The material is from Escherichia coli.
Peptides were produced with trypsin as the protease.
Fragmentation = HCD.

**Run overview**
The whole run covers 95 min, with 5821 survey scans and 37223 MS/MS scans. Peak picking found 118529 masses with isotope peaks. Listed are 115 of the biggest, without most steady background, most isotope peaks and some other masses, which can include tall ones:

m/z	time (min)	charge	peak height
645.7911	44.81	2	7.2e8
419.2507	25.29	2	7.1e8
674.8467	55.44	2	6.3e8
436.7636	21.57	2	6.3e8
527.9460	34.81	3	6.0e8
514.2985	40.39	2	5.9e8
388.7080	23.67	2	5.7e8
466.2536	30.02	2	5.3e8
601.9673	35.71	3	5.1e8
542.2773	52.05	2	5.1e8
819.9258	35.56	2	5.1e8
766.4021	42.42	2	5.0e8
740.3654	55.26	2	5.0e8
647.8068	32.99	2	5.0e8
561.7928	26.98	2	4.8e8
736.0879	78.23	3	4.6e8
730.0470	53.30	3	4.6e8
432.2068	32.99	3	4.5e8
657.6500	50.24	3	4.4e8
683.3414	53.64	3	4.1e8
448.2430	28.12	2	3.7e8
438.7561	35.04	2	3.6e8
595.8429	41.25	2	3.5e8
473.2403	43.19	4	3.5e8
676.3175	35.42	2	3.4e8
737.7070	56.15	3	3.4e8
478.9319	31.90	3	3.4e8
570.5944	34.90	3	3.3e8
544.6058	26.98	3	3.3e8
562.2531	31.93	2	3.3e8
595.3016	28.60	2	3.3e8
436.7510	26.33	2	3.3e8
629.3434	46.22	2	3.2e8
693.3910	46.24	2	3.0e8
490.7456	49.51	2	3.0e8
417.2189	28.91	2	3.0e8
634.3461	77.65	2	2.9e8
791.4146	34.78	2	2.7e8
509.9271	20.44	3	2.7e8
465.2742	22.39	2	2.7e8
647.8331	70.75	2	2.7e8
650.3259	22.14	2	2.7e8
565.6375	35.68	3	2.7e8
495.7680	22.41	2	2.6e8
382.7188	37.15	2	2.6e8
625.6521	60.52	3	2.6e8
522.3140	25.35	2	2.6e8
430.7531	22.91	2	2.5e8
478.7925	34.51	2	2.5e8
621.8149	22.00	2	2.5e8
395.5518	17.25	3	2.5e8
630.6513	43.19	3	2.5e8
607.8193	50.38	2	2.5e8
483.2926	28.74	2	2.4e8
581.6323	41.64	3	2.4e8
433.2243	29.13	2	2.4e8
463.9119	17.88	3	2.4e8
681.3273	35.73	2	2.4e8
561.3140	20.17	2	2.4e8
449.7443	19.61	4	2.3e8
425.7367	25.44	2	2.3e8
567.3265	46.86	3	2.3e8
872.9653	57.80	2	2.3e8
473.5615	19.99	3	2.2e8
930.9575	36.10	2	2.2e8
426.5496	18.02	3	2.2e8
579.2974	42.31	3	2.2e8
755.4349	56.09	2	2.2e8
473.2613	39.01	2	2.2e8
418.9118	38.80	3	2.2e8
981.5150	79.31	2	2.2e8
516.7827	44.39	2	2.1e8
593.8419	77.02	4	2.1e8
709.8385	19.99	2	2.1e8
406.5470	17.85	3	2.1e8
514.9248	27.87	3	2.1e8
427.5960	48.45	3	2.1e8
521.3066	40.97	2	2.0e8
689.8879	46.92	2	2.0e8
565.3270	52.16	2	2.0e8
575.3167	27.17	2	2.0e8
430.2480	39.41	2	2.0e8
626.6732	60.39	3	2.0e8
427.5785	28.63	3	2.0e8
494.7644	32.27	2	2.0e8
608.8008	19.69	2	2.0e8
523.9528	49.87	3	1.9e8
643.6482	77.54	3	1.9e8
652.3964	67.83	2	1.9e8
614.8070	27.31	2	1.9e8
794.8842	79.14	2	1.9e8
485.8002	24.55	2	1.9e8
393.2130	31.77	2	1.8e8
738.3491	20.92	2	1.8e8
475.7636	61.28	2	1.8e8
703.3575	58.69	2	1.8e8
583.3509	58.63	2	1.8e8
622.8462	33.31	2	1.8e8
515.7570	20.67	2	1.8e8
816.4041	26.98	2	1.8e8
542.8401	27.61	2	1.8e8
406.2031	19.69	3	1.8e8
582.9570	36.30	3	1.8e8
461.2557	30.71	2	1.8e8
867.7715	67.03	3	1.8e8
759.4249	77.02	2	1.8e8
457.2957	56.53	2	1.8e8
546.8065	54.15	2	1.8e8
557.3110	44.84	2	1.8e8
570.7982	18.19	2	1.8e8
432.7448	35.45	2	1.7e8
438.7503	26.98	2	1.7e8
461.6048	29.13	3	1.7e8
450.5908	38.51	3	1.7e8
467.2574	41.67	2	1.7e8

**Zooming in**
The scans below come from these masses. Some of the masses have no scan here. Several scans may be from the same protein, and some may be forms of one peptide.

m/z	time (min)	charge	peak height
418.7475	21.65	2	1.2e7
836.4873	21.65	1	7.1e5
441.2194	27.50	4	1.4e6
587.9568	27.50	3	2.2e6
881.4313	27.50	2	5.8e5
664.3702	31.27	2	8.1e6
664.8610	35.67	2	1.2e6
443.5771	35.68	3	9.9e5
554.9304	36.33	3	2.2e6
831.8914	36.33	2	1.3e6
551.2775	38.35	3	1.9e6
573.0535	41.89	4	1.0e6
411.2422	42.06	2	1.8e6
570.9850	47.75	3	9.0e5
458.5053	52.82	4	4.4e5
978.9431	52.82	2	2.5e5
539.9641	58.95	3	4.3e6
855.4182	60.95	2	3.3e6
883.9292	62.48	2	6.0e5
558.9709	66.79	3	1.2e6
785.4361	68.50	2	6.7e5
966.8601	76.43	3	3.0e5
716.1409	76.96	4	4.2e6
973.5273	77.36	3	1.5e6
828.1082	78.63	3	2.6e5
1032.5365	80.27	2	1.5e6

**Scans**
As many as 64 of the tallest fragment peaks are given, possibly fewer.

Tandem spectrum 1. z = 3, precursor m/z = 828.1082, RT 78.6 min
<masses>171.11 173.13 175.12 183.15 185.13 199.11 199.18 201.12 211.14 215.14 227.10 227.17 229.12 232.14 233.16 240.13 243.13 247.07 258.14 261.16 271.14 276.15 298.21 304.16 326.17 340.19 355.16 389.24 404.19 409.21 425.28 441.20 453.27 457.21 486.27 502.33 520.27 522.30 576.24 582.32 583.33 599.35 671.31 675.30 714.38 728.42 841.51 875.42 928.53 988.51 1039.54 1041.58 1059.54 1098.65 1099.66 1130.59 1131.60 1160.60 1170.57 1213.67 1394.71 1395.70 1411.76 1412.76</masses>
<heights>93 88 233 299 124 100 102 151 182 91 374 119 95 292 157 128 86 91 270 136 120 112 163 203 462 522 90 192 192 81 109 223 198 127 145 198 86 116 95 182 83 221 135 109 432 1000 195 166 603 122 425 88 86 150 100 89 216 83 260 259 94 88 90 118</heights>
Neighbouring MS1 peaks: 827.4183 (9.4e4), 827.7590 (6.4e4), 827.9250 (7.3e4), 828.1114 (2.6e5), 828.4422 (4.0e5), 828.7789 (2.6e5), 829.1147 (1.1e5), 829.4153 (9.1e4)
Assigned peaks:
int GI 171.11
int IS-CO 173.13
int PL-CO 183.15
b2-NH3 199.11
int LL-CO 199.18
int IS 201.12
int PL 211.14
int PE 227.10
int LL 227.17
int ID 229.12
int DM 247.07
y2-H2O 258.14
int GNV 271.14
y2 276.15
int IDP 326.17
int LPE 340.19
y3 389.24
int DPLD 441.20
int LPEL 453.27
int PLDM 457.21
b5 486.27
y4 502.33
b10++ 520.27
b6-NH3 582.32
b6 599.35
int PLDMVD 671.31
b7 714.38
y6 728.42
y7 841.51
y8 928.53
b10 1039.54
y10 1098.65
b11 1170.57
y11 1213.67
Rank 1: SKGNVIDPLDMVDGISLPELLEK (99%)

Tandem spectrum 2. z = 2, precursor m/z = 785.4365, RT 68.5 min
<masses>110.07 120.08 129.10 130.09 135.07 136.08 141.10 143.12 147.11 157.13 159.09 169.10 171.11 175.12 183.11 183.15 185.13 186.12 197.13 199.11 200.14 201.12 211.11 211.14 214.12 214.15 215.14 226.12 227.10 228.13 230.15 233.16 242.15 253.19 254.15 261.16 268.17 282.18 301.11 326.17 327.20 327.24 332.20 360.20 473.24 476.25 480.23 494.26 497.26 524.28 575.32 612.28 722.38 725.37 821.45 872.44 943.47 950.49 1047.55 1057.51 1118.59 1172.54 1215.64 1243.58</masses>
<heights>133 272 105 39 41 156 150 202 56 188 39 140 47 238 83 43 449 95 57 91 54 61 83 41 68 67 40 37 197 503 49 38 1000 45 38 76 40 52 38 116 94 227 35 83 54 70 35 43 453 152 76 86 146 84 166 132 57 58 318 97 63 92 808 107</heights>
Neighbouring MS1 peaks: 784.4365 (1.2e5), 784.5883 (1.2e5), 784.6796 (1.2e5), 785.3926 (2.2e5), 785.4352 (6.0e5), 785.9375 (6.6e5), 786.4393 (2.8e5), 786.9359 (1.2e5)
Assigned peaks:
imm. F 120.08
int PA-CO 141.10
int GL-CO 143.12
a2 157.13
int PA 169.10
int GL 171.11
y1 175.12
int VT-H2O 183.11
int LP-CO 183.15
b2 185.13
int PE-CO 199.11
int VT 201.12
int LP 211.14
a3 214.15
int PE 227.10
b3 242.15
int GLP 268.17
int LPA 282.18
int PEV 326.17
int PEVF 473.24
y4 476.25
int PAPEV 494.26
y9++ 524.28
y5 575.32
y6 722.38
y7 821.45
y8 950.49
y9 1047.55
y10 1118.59
y11 1215.64
Rank 1: IAGLPAPEVFVTAER (99%)

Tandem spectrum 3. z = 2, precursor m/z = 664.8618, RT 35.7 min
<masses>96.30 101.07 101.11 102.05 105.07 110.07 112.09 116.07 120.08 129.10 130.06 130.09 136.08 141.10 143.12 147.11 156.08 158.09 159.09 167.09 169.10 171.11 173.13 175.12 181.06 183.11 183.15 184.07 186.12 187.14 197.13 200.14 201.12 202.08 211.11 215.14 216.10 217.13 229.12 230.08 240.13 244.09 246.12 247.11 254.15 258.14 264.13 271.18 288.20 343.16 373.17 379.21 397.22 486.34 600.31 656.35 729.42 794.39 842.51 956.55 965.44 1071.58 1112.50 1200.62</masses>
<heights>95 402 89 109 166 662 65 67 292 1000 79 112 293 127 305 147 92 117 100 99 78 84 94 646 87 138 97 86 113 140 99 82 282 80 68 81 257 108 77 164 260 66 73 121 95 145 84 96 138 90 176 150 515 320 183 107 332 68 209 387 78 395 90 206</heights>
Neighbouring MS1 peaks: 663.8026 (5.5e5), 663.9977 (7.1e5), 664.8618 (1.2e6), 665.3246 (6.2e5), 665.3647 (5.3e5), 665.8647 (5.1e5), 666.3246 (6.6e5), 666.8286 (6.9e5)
Assigned peaks:
a1 101.11
imm. E 102.05
imm. R-NH3 112.09
y1-NH3 158.09
y1 175.12
b2-H2O 240.13
int GAD 244.09
b2 258.14
y2-NH3 271.18
y2 288.20
int N(deam)NL 343.16
b3 373.17
y4 486.34
precursor-NH3++ 656.35
y7 729.42
y8 842.51
y9 956.55
y10 1071.58
y11 1200.62
Rank 1: KEN(deam)NLGADVVLR (98%)

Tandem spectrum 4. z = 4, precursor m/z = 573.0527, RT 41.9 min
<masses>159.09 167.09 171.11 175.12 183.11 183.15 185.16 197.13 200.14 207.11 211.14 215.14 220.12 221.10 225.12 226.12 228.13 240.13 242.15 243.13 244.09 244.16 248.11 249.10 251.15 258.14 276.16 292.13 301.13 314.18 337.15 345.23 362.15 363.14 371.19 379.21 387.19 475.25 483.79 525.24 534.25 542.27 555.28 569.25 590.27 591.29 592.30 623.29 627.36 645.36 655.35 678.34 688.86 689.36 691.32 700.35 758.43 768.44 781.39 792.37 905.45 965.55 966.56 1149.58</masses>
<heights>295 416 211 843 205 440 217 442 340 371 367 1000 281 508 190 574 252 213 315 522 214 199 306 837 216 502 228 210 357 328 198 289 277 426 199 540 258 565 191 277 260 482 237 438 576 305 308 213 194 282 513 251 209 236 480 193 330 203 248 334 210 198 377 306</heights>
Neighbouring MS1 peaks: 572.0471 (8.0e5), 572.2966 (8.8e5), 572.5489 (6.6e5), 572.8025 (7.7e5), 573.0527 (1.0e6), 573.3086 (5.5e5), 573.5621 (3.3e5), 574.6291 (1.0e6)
Assigned peaks:
b2-NH3 225.12
b2 242.15
y2-H2O 258.14
y2 276.16
b3 379.21
y4 475.25
b4-NH3 525.24
b4 542.27
y5 590.27
a5 627.36
b5 655.35
y6 691.32
b6 768.44
y7 792.37
y10 1149.58
Rank 1: LQHYLIENKPLFTTDAQEK at M+1 (90%); LQHYLIEN(deam)KPLFTTDAQEK (10%)
A deamidated peptide is hard to tell from a heavier isotope of the unmodified one.

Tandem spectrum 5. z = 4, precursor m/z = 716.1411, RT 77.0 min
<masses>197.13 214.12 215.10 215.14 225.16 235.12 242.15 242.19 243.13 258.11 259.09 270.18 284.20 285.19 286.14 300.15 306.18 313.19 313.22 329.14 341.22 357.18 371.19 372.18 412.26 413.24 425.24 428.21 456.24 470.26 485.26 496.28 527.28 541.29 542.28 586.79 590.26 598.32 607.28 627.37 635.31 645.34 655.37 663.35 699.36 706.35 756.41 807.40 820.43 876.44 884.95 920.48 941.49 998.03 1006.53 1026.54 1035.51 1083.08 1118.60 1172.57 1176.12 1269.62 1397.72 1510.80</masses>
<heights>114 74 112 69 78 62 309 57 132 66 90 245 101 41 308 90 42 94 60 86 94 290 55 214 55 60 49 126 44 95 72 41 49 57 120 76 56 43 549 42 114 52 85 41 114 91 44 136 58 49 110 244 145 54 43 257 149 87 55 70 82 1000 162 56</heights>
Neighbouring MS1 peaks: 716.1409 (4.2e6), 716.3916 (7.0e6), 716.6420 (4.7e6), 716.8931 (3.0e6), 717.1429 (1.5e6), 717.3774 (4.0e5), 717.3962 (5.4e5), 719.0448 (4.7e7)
Assigned peaks:
int VP 197.13
int VD 215.10
int LT 215.14
int PH 235.12
int VAA 242.15
a3 242.19
int LE 243.13
int EE 259.09
b3 270.18
int LGL 284.20
int AVD 286.14
int DAL 300.15
a4 313.22
b4 341.22
int AAVD 357.18
int LEE 372.18
b5 412.26
int GLLE 413.24
int LLEE 485.26
y10++ 586.79
y5-NH3 590.26
y5 607.28
y11++ 635.31
int PHDLTV 663.35
y12++ 699.36
y6 706.35
y7 807.40
y14++ 820.43
y15++ 884.95
y8 920.48
y16++ 941.49
y17++ 998.03
y18++ 1026.54
y9 1035.51
y19++ 1083.08
y20++ 1118.60
y10 1172.57
y21++ 1176.12
y11 1269.62
y12 1397.72
y13 1510.80
Rank 1: AVVAAVDALGLLEEIKPHDLTVPYGDR (99%)

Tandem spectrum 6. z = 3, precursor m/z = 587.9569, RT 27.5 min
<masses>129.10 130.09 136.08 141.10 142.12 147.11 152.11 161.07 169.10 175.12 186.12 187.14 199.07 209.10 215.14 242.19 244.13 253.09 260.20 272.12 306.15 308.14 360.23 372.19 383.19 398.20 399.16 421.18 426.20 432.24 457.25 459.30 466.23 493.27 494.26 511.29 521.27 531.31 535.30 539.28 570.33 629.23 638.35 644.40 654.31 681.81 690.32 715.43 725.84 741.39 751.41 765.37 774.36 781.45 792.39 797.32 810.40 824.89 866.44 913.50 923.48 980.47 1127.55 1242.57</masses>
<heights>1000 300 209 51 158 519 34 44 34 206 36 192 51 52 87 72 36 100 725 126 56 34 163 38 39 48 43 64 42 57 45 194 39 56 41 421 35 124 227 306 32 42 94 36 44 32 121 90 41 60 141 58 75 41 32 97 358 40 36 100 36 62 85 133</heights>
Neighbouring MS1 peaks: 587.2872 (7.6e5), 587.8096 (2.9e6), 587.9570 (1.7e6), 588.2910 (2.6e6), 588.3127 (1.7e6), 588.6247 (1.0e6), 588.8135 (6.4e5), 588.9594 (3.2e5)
Assigned peaks:
imm. Y 136.08
y1 175.12
a2 187.14
b2 215.14
int PAH 306.15
y3 360.23
int PAHD 421.18
y4 459.30
y5-H2O 570.33
y11-NH3++ 681.81
y11++ 690.32
y12++ 725.84
y6 751.41
y13++ 774.36
y14++ 824.89
y7 866.44
y8 980.47
y9 1127.55
y10 1242.57
Rank 1: ITPAHDFNDYEVGKR (99%)

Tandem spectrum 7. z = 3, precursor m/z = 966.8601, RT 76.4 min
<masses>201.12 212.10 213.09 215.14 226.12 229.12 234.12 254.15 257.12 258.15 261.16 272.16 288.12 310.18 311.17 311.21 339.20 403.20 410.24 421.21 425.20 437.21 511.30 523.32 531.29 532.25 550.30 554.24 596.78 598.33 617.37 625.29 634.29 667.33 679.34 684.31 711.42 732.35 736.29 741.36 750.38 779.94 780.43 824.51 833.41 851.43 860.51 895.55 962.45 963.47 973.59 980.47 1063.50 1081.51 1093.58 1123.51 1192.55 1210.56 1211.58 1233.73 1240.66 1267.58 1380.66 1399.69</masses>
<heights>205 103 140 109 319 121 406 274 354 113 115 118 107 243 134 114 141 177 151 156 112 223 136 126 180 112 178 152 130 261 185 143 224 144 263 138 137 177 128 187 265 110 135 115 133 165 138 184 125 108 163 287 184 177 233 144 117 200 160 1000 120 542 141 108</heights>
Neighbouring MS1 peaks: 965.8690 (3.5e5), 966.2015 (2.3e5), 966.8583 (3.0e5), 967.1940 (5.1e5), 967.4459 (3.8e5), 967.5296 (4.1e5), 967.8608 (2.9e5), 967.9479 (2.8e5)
Assigned peaks:
int LS 201.12
int IT 215.14
int PGA 226.12
y2 261.16
a2 272.16
int ALPG 339.20
int PGAIA 410.24
b3 437.21
y4 511.30
int PGAIAL 523.32
b9-H2O++ 532.25
b4 550.30
b10-H2O++ 596.78
y5 598.33
y12++ 617.37
b11-H2O++ 625.29
b11++ 634.29
b5 679.34
y6 711.42
b13++ 741.36
b6 750.38
y7 824.51
b15++ 833.41
b7 851.43
y8 895.55
b8-H2O 962.45
b8 980.47
b9-H2O 1063.50
b9 1081.51
b10-H2O 1192.55
b10 1210.56
y12 1233.73
b11 1267.58
b12 1380.66
Rank 1: (cam)-LEHIEATETEGITALPGAIALLSHLNK (50%); LEH(cam)IEATETEGITALPGAIALLSHLNK (20%); another sequence or form (30%)
The doubt is over which residue is modified.

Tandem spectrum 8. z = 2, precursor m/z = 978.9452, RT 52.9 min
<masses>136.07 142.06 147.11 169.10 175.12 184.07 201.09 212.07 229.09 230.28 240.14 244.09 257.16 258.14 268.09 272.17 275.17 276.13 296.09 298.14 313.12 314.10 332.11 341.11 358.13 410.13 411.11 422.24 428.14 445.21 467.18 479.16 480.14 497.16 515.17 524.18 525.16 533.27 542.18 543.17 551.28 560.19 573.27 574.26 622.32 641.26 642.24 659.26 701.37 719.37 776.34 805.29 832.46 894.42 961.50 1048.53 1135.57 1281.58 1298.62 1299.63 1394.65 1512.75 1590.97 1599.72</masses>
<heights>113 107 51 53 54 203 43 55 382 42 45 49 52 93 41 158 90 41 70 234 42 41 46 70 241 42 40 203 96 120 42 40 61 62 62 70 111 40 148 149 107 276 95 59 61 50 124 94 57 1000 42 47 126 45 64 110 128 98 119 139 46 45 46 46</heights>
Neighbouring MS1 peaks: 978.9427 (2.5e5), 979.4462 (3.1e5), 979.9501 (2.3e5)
Assigned peaks:
imm. Y 136.07
y1 147.11
int PA 169.10
int AE 201.09
b2-NH3 212.07
b2 229.09
int NE 244.09
y2-H2O 257.16
y2-NH3 258.14
y2 275.17
int FQ 276.13
int PAE 298.14
int ESD-H2O 314.10
int ESD 332.11
b3-NH3 341.11
b3 358.13
y3 422.24
b4-NH3 428.14
int PAEF 445.21
int YSSE 467.18
y4-H2O 533.27
b5-H2O 542.18
b5-NH3 543.17
y4 551.28
b5 560.19
int PAEFQ 573.27
y5 622.32
b6-H2O 641.26
b6-NH3 642.24
b6 659.26
y6-H2O 701.37
y6 719.37
b7-NH3 805.29
y7 832.46
y8 961.50
y9 1048.53
y10 1135.57
y11-NH3 1281.58
y11 1298.62
y11 13C 1299.63
y14 1599.72
Rank 1: (cam)-GNESDVYSSEIPAEFQK (60%); another sequence or form (40%)

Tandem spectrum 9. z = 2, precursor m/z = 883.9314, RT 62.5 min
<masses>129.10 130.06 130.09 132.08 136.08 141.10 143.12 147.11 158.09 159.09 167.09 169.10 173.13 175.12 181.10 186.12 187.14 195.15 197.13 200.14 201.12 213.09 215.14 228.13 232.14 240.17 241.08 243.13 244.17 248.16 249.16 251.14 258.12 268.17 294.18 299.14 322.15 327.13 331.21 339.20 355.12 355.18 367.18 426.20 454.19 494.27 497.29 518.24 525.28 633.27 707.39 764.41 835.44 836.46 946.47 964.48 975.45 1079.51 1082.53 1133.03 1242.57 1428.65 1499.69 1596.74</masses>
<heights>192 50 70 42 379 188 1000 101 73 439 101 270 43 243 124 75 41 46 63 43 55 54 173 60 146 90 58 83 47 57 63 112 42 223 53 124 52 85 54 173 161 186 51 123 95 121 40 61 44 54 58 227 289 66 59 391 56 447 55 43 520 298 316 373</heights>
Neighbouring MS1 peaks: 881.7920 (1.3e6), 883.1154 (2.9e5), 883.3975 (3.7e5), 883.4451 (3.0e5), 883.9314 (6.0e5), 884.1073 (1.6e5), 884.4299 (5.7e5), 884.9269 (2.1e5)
Assigned peaks:
imm. Y 136.08
int PA-CO 141.10
a1 143.12
y1-NH3 158.09
imm. W 159.09
int PA 169.10
y1 175.12
y2 232.14
a2 240.17
int AW 258.12
b2 268.17
y3 331.21
b3 339.20
int PAW 355.18
y4 494.27
a4 497.29
int PAWY 518.24
b4 525.28
int PAWYD 633.27
y6 707.39
y7 764.41
y8 835.44
y9-H2O 946.47
y9 964.48
y10 1079.51
y11 1242.57
y12 1428.65
y13 1499.69
y14 1596.74
Rank 1: (cam)-IPAWYDEAGNVYVGR (80%); another sequence or form (20%)

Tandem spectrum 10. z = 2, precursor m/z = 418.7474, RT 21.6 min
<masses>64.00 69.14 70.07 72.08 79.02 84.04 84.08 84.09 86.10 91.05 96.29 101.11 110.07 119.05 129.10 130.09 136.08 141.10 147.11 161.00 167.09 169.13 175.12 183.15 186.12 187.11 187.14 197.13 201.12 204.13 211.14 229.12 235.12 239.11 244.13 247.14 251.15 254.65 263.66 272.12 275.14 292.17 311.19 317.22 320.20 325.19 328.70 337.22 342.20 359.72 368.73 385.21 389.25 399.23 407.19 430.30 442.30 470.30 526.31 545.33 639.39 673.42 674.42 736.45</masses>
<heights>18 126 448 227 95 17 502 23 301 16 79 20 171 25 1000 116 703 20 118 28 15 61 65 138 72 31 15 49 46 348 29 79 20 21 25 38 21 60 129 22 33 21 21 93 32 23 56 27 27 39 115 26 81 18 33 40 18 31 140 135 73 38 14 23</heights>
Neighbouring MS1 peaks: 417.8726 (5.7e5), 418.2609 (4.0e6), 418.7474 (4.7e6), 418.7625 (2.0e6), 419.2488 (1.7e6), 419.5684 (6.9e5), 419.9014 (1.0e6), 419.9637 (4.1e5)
Assigned peaks:
imm. K-NH3 84.08
imm. L/I 86.10
imm. K 101.11
y1-H2O 129.10
y1-NH3 130.09
imm. Y 136.08
y1 147.11
y2-H2O 186.12
y2-NH3 187.11
y2 204.13
b2-NH3 275.14
b2 292.17
y3 317.22
y6-NH3++ 328.70
y6++ 337.22
int DLI 342.20
b3 407.19
y4 430.30
int KDLI 470.30
y5 545.33
y6 673.42
Rank 1: YKDLIGK (85%); YKDILGK (15%)
I/L variants: identical fragment masses.
Probable second peptide in the scan: VPLHTLR/2 at m/z 418.26, with y1 175.12, b2 197.13, y3 389.25, y4 526.31, y5 639.39, y6 736.45

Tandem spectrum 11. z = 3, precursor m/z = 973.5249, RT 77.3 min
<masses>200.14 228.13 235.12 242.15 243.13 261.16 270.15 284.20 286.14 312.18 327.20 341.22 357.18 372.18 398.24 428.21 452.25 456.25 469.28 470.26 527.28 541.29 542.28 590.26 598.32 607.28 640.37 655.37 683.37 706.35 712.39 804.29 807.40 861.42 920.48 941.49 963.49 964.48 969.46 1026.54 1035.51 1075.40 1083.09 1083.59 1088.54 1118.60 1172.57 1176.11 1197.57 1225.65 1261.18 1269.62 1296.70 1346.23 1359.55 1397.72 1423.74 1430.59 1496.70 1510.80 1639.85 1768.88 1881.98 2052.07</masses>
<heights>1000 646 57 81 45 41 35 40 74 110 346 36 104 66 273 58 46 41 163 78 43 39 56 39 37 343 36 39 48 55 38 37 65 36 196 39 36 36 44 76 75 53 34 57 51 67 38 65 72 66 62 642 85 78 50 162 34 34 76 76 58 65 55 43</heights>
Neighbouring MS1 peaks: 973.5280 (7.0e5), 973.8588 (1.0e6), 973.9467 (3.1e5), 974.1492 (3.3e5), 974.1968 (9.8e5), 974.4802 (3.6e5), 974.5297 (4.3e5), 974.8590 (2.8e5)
Compared with scan 5, this peptide measures about 57.02 Da heavier. The peaks in common include scan 5's y11, y12, y13, y16++, y18++, y19++, y20++ and y21++. Moved by the same mass: that scan's b3 to 327.20, b4 to 398.24, b5 to 469.28.
Assigned peaks:
a2 200.14
b2 228.13
int PH 235.12
int VAA 242.15
int LE 243.13
int LGL 284.20
int AVD 286.14
b3 327.20
int VVAA 341.22
int AAVD 357.18
int LEE 372.18
b4 398.24
b5 469.28
y5-NH3 590.26
y5 607.28
b7 683.37
y6 706.35
y7 807.40
y8 920.48
y16++ 941.49
y18++ 1026.54
y9 1035.51
y19++ 1083.09
y19++ 13C 1083.59
y20++ 1118.60
y10 1172.57
y21++ 1176.11
y22++ 1225.65
y23++ 1261.18
y11 1269.62
y24++ 1296.70
y25++ 1346.23
y12 1397.72
y13 1510.80
y14 1639.85
y15 1768.88
y16 1881.98
y18 2052.07
Rank 1: (cam)-AVVAAVDALGLLEEIKPHDLTVPYGDR (65%); another sequence or form (35%)

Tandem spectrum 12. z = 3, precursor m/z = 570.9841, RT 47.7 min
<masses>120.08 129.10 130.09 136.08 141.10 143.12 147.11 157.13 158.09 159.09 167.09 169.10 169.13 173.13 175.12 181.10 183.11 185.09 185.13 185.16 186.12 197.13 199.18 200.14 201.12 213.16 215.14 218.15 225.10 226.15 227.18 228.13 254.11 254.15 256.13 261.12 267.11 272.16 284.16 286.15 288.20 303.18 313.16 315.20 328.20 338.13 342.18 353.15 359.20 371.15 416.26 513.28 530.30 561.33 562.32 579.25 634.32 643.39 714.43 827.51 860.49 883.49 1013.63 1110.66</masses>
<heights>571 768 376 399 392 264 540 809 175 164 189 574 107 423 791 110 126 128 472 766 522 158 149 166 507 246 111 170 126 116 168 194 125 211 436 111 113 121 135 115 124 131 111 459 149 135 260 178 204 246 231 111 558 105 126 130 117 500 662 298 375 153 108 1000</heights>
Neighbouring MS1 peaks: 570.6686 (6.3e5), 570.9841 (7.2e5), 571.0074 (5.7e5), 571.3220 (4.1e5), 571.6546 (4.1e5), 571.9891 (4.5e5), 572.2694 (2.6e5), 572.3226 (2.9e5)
Assigned peaks:
y1-H2O 129.10
y1-NH3 130.09
imm. Y 136.08
y1 147.11
a2 157.13
b2 185.13
y2-H2O 200.14
y2-NH3 201.12
y2 218.15
b3-H2O 254.15
b3 272.16
y3 315.20
y8 860.49
Rank 1: LASLLESHPYLATPAK (90%)

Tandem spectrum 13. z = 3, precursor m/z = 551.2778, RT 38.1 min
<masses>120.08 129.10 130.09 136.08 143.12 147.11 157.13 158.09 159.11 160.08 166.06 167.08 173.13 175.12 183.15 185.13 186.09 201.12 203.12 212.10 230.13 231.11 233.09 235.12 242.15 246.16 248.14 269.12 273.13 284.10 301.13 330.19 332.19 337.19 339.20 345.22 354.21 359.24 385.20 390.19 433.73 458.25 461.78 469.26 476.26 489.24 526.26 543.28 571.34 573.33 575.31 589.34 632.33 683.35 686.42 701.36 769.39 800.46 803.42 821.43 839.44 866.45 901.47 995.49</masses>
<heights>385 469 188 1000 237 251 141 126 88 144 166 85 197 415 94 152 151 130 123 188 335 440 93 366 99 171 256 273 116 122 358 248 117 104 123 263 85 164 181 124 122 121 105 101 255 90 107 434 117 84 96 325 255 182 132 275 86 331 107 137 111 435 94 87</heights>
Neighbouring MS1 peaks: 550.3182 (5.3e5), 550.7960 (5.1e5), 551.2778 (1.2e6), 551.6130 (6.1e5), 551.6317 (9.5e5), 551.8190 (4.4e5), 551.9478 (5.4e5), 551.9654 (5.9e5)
Assigned peaks:
imm. F 120.08
y1-NH3 158.09
y1 175.12
a2 248.14
int PNG 269.12
y3 359.24
y7++ 385.20
y8++ 433.73
y9-H2O++ 489.24
y5 575.31
y6 632.33
y7 769.39
y8 866.45
y9 995.49
Rank 1: QFPNGIEPHGTDALR (99%)
Probable second peptide in the scan: HPLQLYSLGTPNGQK/3 at m/z 551.63, with y1 147.11, b2 235.12, y3 332.19, b4 476.26, y5 543.28, b5 589.34, y7 701.36, b7 839.44, y9 901.47

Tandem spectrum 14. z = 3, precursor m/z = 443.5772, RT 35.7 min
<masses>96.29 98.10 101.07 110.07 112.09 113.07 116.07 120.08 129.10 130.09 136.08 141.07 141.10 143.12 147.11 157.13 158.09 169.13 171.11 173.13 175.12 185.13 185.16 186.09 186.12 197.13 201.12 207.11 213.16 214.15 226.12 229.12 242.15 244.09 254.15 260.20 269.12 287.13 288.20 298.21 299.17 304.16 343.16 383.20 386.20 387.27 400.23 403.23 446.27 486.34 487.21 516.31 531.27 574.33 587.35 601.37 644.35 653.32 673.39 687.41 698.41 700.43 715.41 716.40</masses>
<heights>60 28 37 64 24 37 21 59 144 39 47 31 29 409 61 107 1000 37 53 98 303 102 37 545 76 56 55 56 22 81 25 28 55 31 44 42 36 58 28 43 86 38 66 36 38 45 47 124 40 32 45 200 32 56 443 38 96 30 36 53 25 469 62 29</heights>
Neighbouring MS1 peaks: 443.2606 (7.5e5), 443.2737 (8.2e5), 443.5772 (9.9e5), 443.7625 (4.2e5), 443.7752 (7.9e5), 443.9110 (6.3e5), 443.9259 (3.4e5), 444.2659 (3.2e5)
The same neutral mass as scan 3, at another charge and at about the same time. A modification may sit on another residue here, which would move the fragments between the two sites. Recurring here: that scan's y1, y2 and y4.
Assigned peaks:
imm. R-NH3 112.09
y1-NH3 158.09
y1 175.12
int LGA 242.15
int GAD 244.09
y2 288.20
int NN(deam)L 343.16
y3 387.27
y4 486.34
b4 487.21
y5 601.37
Rank 1: KENN(deam)LGADVVLR (65%); KEN(deam)NLGADVVLR (30%)
The doubt is over which residue is modified.

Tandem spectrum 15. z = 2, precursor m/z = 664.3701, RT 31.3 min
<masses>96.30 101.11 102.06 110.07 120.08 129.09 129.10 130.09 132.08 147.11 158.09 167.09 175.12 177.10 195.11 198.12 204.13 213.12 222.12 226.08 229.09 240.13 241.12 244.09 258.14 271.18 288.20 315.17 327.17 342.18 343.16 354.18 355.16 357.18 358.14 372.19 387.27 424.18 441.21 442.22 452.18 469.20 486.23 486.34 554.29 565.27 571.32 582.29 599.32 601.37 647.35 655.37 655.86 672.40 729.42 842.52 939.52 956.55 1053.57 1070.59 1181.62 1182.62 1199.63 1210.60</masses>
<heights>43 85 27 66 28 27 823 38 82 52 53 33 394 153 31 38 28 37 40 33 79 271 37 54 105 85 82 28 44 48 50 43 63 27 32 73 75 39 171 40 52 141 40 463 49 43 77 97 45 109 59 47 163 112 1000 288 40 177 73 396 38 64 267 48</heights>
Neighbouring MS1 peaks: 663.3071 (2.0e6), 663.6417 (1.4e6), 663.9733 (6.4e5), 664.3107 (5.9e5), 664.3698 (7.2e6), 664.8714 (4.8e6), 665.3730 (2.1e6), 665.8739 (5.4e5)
Relative to scan 3, this peptide measures about 0.98 Da lighter. Shared peaks include scan 3's b2, y1, y2, y4, y7, y8 and y9. Moved by the same mass: that scan's b3 to 372.19, y10 to 1070.59, y11 to 1199.63.
Assigned peaks:
a1 101.11
imm. E 102.06
y1-NH3 158.09
y1 175.12
int EN-H2O 226.08
int NN 229.09
b2-H2O 240.13
b2-NH3 241.12
int EN 244.09
b2 258.14
y2-NH3 271.18
y2 288.20
int NNL 342.18
int GADV 343.16
b3-H2O 354.18
b3-NH3 355.16
int LGAD 357.18
int ENN 358.14
b3 372.19
y3 387.27
b4-NH3 469.20
b4 486.23
y4 486.34
a5 571.32
b5-NH3 582.29
b5 599.32
y5 601.37
precursor-H2O++ 655.37
precursor-NH3++ 655.86
y6 672.40
y7 729.42
y8 842.52
y9-NH3 939.52
y9 956.55
y10-NH3 1053.57
y10 1070.59
y11-H2O 1181.62
y11 1199.63
Rank 1: KENNLGADVVLR (99%)

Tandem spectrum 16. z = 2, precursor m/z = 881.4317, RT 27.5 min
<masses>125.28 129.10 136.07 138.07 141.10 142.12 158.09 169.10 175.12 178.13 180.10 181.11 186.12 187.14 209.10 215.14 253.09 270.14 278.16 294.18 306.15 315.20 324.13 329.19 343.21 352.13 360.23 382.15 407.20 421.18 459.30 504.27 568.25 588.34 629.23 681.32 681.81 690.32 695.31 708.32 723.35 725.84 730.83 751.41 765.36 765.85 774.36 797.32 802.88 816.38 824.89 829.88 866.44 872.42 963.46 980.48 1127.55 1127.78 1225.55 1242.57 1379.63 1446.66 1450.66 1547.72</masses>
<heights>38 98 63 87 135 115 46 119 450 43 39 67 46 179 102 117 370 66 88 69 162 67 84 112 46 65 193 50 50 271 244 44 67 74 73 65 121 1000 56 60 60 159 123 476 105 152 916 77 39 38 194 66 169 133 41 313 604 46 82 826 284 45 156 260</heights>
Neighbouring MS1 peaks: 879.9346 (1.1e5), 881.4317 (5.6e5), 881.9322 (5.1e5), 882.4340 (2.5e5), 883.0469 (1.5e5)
Same neutral mass as scan 6, at another charge and at about the same time. Recurring here: that scan's y7, y8, y9, y10, y11++, y12++, y13++ and y14++.
Assigned peaks:
imm. Y 136.07
int PA-CO 141.10
y1-NH3 158.09
int PA 169.10
y1 175.12
int AH-CO 181.11
int GK 186.12
a2 187.14
int AH 209.10
b2 215.14
int HD 253.09
int TPA 270.14
b3-H2O 294.18
int PAH 306.15
int AHD 324.13
y3-NH3 343.21
y3 360.23
int TPAH 407.20
int PAHD 421.18
y4 459.30
int PAHDF 568.25
y5 588.34
y11-H2O++ 681.32
y11-NH3++ 681.81
y11++ 690.32
y12++ 725.84
y6 751.41
y13-H2O++ 765.36
y13-NH3++ 765.85
y13++ 774.36
y14-NH3++ 816.38
y14++ 824.89
y7 866.44
precursor-H2O++ 872.42
y8-NH3 963.46
y8 980.48
y9 1127.55
y10-NH3 1225.55
y10 1242.57
y11 1379.63
y12 1450.66
y13 1547.72
Rank 1: ITPAHDFNDYEVGKR (99%)

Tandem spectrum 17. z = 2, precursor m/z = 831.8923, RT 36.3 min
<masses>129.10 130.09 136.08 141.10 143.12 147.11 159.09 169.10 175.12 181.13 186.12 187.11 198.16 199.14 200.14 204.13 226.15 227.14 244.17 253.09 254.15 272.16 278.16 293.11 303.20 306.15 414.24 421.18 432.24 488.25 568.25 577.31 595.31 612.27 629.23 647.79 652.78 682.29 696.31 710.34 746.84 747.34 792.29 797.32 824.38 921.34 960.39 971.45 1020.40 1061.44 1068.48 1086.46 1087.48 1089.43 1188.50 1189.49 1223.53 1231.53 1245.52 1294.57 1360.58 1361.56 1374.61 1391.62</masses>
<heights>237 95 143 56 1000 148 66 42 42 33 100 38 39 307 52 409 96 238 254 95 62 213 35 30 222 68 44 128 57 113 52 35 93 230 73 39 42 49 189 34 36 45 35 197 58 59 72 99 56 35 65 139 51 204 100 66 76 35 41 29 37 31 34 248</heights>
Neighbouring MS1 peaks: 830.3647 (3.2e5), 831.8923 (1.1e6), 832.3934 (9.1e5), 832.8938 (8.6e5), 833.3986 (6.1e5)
Assigned peaks:
y1-H2O 129.10
y1-NH3 130.09
imm. Y 136.08
int PA-CO 141.10
a1 143.12
y1 147.11
int PA 169.10
y2-H2O 186.12
y2-NH3 187.11
y2 204.13
a2 244.17
int HD 253.09
b2-H2O 254.15
b2 272.16
int YE 293.11
y3 303.20
int PAH 306.15
y4-H2O 414.24
int PAHD 421.18
y4 432.24
int PAHDF 568.25
b5 577.31
y5 595.31
y10++ 612.27
y11++ 647.79
int PAHDFN 682.29
y12++ 696.31
y6 710.34
y13++ 746.84
y13++ 13C 747.34
y7 824.38
y8 971.45
b9 1068.48
y9 1086.46
y10 1223.53
b10 1231.53
y11 1294.57
b11 1360.58
y12 1391.62
Rank 1: (cam)-ITPAHDFNDYEVGK (85%); another sequence or form (15%)

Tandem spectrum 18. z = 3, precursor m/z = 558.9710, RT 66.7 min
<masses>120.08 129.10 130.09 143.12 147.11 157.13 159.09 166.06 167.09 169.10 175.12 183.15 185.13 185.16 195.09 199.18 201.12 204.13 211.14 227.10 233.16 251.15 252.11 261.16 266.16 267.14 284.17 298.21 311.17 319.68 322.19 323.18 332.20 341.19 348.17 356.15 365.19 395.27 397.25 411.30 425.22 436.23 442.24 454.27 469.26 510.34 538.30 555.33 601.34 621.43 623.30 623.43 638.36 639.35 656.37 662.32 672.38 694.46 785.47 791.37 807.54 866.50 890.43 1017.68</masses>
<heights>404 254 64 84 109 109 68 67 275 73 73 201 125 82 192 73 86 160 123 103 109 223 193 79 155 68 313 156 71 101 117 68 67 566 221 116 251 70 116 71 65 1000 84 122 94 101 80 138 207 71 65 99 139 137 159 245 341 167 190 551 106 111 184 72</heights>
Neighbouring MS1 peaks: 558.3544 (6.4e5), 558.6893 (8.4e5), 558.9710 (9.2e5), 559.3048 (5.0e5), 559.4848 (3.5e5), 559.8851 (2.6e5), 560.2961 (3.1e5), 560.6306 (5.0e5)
Assigned peaks:
imm. F 120.08
y1-H2O 129.10
y1-NH3 130.09
y1 147.11
int LA-CO 157.13
a1 167.09
int AP 169.10
int LA 185.13
b1 195.09
y2 204.13
int PE 227.10
int FI-CO 233.16
int IH 251.15
b2 252.11
int FI 261.16
b5++ 267.14
y3-H2O 323.18
int LAF 332.20
y3 341.19
int PEE 356.15
b3 365.19
b4 436.23
y4 454.27
int AFIH 469.26
y5 601.34
b6 662.32
y6 672.38
y7 785.47
b7 791.37
b8 890.43
Rank 1: (cam)-HGLAPEEVLAFIHGK (60%); H(cam)GLAPEEVLAFIHGK (25%)
The doubt is over which residue is modified.

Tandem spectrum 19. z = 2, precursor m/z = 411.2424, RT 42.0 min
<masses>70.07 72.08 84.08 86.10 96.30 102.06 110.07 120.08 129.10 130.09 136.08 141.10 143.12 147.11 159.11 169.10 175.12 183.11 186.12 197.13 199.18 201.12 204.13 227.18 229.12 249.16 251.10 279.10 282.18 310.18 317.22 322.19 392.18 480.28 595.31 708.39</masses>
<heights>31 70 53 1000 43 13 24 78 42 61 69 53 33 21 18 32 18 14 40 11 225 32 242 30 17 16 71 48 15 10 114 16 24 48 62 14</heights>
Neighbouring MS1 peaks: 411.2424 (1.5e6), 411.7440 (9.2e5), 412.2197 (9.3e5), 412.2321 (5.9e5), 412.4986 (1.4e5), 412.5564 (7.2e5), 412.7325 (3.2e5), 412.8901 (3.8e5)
Assigned peaks:
imm. K-NH3 84.08
imm. L/I 86.10
y1-H2O 129.10
y1-NH3 130.09
imm. Y 136.08
y1 147.11
a2 201.12
b2 229.12
y3 317.22
int DLY 392.18
y4 480.28
y6 708.39
Rank 1: IDLYGIK (90%); IDLYIGK (10%)
The peaks leave doubt about the order of one residue pair.

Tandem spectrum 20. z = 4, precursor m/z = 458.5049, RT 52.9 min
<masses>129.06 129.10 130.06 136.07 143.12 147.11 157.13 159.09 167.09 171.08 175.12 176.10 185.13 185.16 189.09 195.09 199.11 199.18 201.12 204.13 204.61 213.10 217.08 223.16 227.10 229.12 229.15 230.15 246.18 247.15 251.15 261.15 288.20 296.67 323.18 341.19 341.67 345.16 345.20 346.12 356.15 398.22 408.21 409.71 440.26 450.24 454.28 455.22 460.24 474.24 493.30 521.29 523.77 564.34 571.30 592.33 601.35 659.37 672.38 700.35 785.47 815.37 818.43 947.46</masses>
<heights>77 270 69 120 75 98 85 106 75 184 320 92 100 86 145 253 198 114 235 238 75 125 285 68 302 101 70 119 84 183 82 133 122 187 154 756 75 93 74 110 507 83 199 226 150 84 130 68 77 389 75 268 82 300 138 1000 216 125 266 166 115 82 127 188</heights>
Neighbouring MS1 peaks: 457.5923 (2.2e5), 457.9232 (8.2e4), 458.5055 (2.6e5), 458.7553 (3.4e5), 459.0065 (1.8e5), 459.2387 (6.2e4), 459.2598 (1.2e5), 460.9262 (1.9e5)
Assigned peaks:
y1-H2O 129.10
y1 147.11
int LA-CO 157.13
b2-H2O++ 167.09
b2++ 176.10
int LA 185.13
int HG 195.09
int PE-CO 199.11
y5+++ 201.12
y2 204.13
b3++ 204.61
int IH-CO 223.16
int PE 227.10
int EV 229.12
int IH 251.15
b4++ 261.15
b5++ 296.67
y3-H2O 323.18
y3 341.19
b6++ 345.20
int PEE 356.15
int FIH 398.22
b3 408.21
b7++ 409.71
y4 454.28
int PEEV 455.22
b8++ 474.24
a4 493.30
b4 521.29
b9++ 523.77
a5 564.34
b10-H2O++ 571.30
b5 592.33
y5 601.35
y6 672.38
y7 785.47
b7 818.43
b8 947.46
Rank 1: (cam)-RHGLAPEEVLAFIHGK (65%); RH(cam)GLAPEEVLAFIHGK (10%); another sequence or form (25%)
The doubt is over which residue is modified.

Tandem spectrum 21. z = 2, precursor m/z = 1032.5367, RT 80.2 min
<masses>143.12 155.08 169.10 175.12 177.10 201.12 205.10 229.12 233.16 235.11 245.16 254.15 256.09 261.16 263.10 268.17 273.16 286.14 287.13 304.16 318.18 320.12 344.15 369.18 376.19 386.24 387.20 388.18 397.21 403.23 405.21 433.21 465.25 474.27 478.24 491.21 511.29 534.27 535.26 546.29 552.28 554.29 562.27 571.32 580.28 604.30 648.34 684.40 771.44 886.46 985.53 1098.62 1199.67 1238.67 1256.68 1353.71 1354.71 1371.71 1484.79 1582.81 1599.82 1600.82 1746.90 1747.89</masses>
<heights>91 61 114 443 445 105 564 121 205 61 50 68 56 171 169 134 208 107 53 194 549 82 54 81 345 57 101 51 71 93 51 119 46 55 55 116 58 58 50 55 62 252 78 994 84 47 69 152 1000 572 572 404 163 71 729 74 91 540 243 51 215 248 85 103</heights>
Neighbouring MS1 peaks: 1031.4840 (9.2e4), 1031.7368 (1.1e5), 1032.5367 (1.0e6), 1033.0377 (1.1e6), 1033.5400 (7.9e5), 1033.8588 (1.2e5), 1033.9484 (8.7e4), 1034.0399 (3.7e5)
Assigned peaks:
int PA 169.10
y1 175.12
a2 177.10
int SL 201.12
b2 205.10
int DL 229.12
int FL-CO 233.16
int FD-CO 235.11
int FL 261.16
int FD 263.10
int PAV 268.17
int LDG 286.14
y2-NH3 287.13
y2 304.16
b3 318.18
int DLD 344.15
int LFD 376.19
int PAVE 397.21
y3 403.23
b4 465.25
y4 474.27
int FDLD 491.21
a5 552.28
y5-NH3 554.29
b5-H2O 562.27
y5 571.32
b5 580.28
y6 684.40
y7 771.44
y8 886.46
y9 985.53
y10 1098.62
y11 1199.67
y12-H2O 1238.67
y12 1256.68
y13-H2O 1353.71
y13-H2O 13C 1354.71
y13 1371.71
y14 1484.79
y15 1599.82
y15 13C 1600.82
y16 1746.90
y16 13C 1747.89
Rank 1: GFLFDLDGTLVDSLPAVER (99%)

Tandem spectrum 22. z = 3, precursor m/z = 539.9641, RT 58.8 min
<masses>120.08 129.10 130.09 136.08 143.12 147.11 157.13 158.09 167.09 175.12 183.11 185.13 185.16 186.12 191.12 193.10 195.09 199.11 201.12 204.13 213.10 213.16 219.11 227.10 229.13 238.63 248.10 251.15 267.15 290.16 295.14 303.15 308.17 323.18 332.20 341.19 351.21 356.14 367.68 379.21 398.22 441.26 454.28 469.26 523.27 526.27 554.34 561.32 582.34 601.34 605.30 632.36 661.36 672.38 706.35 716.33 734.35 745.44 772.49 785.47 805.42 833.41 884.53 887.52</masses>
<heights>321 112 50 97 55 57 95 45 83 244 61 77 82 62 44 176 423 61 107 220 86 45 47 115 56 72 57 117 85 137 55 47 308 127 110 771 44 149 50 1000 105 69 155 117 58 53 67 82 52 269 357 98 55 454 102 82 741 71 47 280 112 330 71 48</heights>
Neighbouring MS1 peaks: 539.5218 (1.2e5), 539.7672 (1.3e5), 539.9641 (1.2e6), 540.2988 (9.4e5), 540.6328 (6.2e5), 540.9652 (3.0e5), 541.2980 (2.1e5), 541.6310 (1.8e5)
Assigned peaks:
imm. F 120.08
y1-H2O 129.10
y1-NH3 130.09
y1 147.11
int LA-CO 157.13
a2 167.09
int LA 185.13
int VL-CO 185.16
y2-H2O 186.12
int AF-CO 191.12
b2 195.09
int PE-CO 199.11
y2 204.13
int VL 213.16
int AF 219.11
int PE 227.10
b5++ 238.63
int IH 251.15
b3-H2O 290.16
b6++ 303.15
b3 308.17
y3-H2O 323.18
int LAF 332.20
y3 341.19
a4 351.21
int PEE 356.14
b7++ 367.68
b4 379.21
int FIH 398.22
y4 454.28
int AFIH 469.26
y5 601.34
b6 605.30
y6 672.38
a7 706.35
b7-H2O 716.33
b7 734.35
y7 785.47
a8 805.42
b8 833.41
y8 884.53
Rank 1: HGLAPEEVLAFIHGK (99%)

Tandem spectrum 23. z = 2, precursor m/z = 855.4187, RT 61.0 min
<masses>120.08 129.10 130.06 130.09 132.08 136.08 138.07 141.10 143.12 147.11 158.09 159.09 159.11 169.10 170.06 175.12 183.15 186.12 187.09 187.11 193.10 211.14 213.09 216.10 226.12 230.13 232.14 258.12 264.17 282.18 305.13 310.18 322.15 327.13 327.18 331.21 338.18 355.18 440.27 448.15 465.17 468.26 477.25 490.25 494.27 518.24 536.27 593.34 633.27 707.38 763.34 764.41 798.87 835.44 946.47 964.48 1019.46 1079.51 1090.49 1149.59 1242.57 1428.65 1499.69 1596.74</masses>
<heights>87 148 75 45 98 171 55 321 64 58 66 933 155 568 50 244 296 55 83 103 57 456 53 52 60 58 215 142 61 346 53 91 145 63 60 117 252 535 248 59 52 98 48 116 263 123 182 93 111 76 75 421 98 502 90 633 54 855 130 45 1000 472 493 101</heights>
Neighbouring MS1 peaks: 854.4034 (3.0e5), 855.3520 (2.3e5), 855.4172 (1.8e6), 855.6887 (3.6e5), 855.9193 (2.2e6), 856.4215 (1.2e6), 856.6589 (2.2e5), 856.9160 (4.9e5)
Assigned peaks:
imm. Y 136.08
int PA-CO 141.10
y1-NH3 158.09
imm. W 159.09
int PA 169.10
y1 175.12
a2 183.15
b2 211.14
int AW-CO 230.13
y2 232.14
int AW 258.12
b3-H2O 264.17
b3 282.18
y3 331.21
int PAW 355.18
a4 440.27
int WYD 465.17
b4 468.26
y4-NH3 477.25
y4 494.27
int PAWY 518.24
y5 593.34
int PAWYD 633.27
y6 707.38
y7 764.41
y14++ 798.87
y8 835.44
y9-H2O 946.47
y9 964.48
y10 1079.51
y11 1242.57
y12 1428.65
y13 1499.69
y14 1596.74
Rank 1: IPAWYDEAGNVYVGR (99%)

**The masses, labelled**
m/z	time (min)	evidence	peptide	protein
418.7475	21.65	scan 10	YKDLIGK	valS (or a close relative)
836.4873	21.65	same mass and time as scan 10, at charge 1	YKDLIGK	valS (or a close relative)
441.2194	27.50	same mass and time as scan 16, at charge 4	ITPAHDFNDYEVGKR	valS
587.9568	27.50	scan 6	ITPAHDFNDYEVGKR	valS
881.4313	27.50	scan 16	ITPAHDFNDYEVGKR	valS
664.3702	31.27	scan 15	KENNLGADVVLR	valS
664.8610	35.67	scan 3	KEN(deam)NLGADVVLR	valS
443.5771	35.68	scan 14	KENN(deam)LGADVVLR (site uncertain)	valS
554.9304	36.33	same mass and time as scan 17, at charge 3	(cam)-ITPAHDFNDYEVGK	valS
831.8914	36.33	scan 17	(cam)-ITPAHDFNDYEVGK	valS
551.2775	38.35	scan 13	QFPNGIEPHGTDALR	valS
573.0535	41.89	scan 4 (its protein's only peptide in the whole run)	LQHYLIENKPLFTTDAQEK at M+1	nfrA (rests on one peptide)
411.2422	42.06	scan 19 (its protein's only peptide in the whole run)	IDLYGIK	Restriction endonuclease subunit S (A0A9Q7EFM9) (rests on one peptide)
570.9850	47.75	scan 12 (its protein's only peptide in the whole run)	LASLLESHPYLATPAK	nfrA (rests on one peptide)
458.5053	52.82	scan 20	(cam)-RHGLAPEEVLAFIHGK (uncertain)	hxpA, if the peptide is right
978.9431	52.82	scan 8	(cam)-GNESDVYSSEIPAEFQK (uncertain)	valS, if the peptide is right
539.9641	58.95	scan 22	HGLAPEEVLAFIHGK	hxpA
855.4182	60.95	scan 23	IPAWYDEAGNVYVGR	valS
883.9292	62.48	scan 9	(cam)-IPAWYDEAGNVYVGR (uncertain)	valS, if the peptide is right
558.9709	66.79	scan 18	(cam)-HGLAPEEVLAFIHGK (site uncertain)	hxpA
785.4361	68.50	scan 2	IAGLPAPEVFVTAER	hxpA
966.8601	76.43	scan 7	(cam)-LEHIEATETEGITALPGAIALLSHLNK (only a guess)	hxpA, if the peptide is right
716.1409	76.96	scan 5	AVVAAVDALGLLEEIKPHDLTVPYGDR	valS
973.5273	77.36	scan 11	(cam)-AVVAAVDALGLLEEIKPHDLTVPYGDR (uncertain)	valS, if the peptide is right
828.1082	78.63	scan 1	SKGNVIDPLDMVDGISLPELLEK	valS
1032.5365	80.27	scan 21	GFLFDLDGTLVDSLPAVER	hxpA

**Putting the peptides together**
- Scans 1, 3, 5, 6, 10, 13, 14, 15, 16, 17 and 23: 8 peptides of Valine--tRNA ligase (valS, P07118). These scans cover residues 242-248, 278-292, 343-369, 435-449, 456-467, 558-580 and 601-615 of its 951 residues. 1 of the peptides could also come from a close relative. Scans 8, 9 and 11 may belong here too.
- Scans 2, 18, 21 and 22: 3 peptides of Hexitol phosphatase A (hxpA, P77625). These scans cover residues 5-23, 32-46 and 119-133 of its 216 residues. Scans 7 and 20 may belong here too.
- Scans 4 and 12: 2 peptides of Bacteriophage adsorption protein A (nfrA, P31600). These scans cover residues 269-287 and 422-437 of its 990 residues.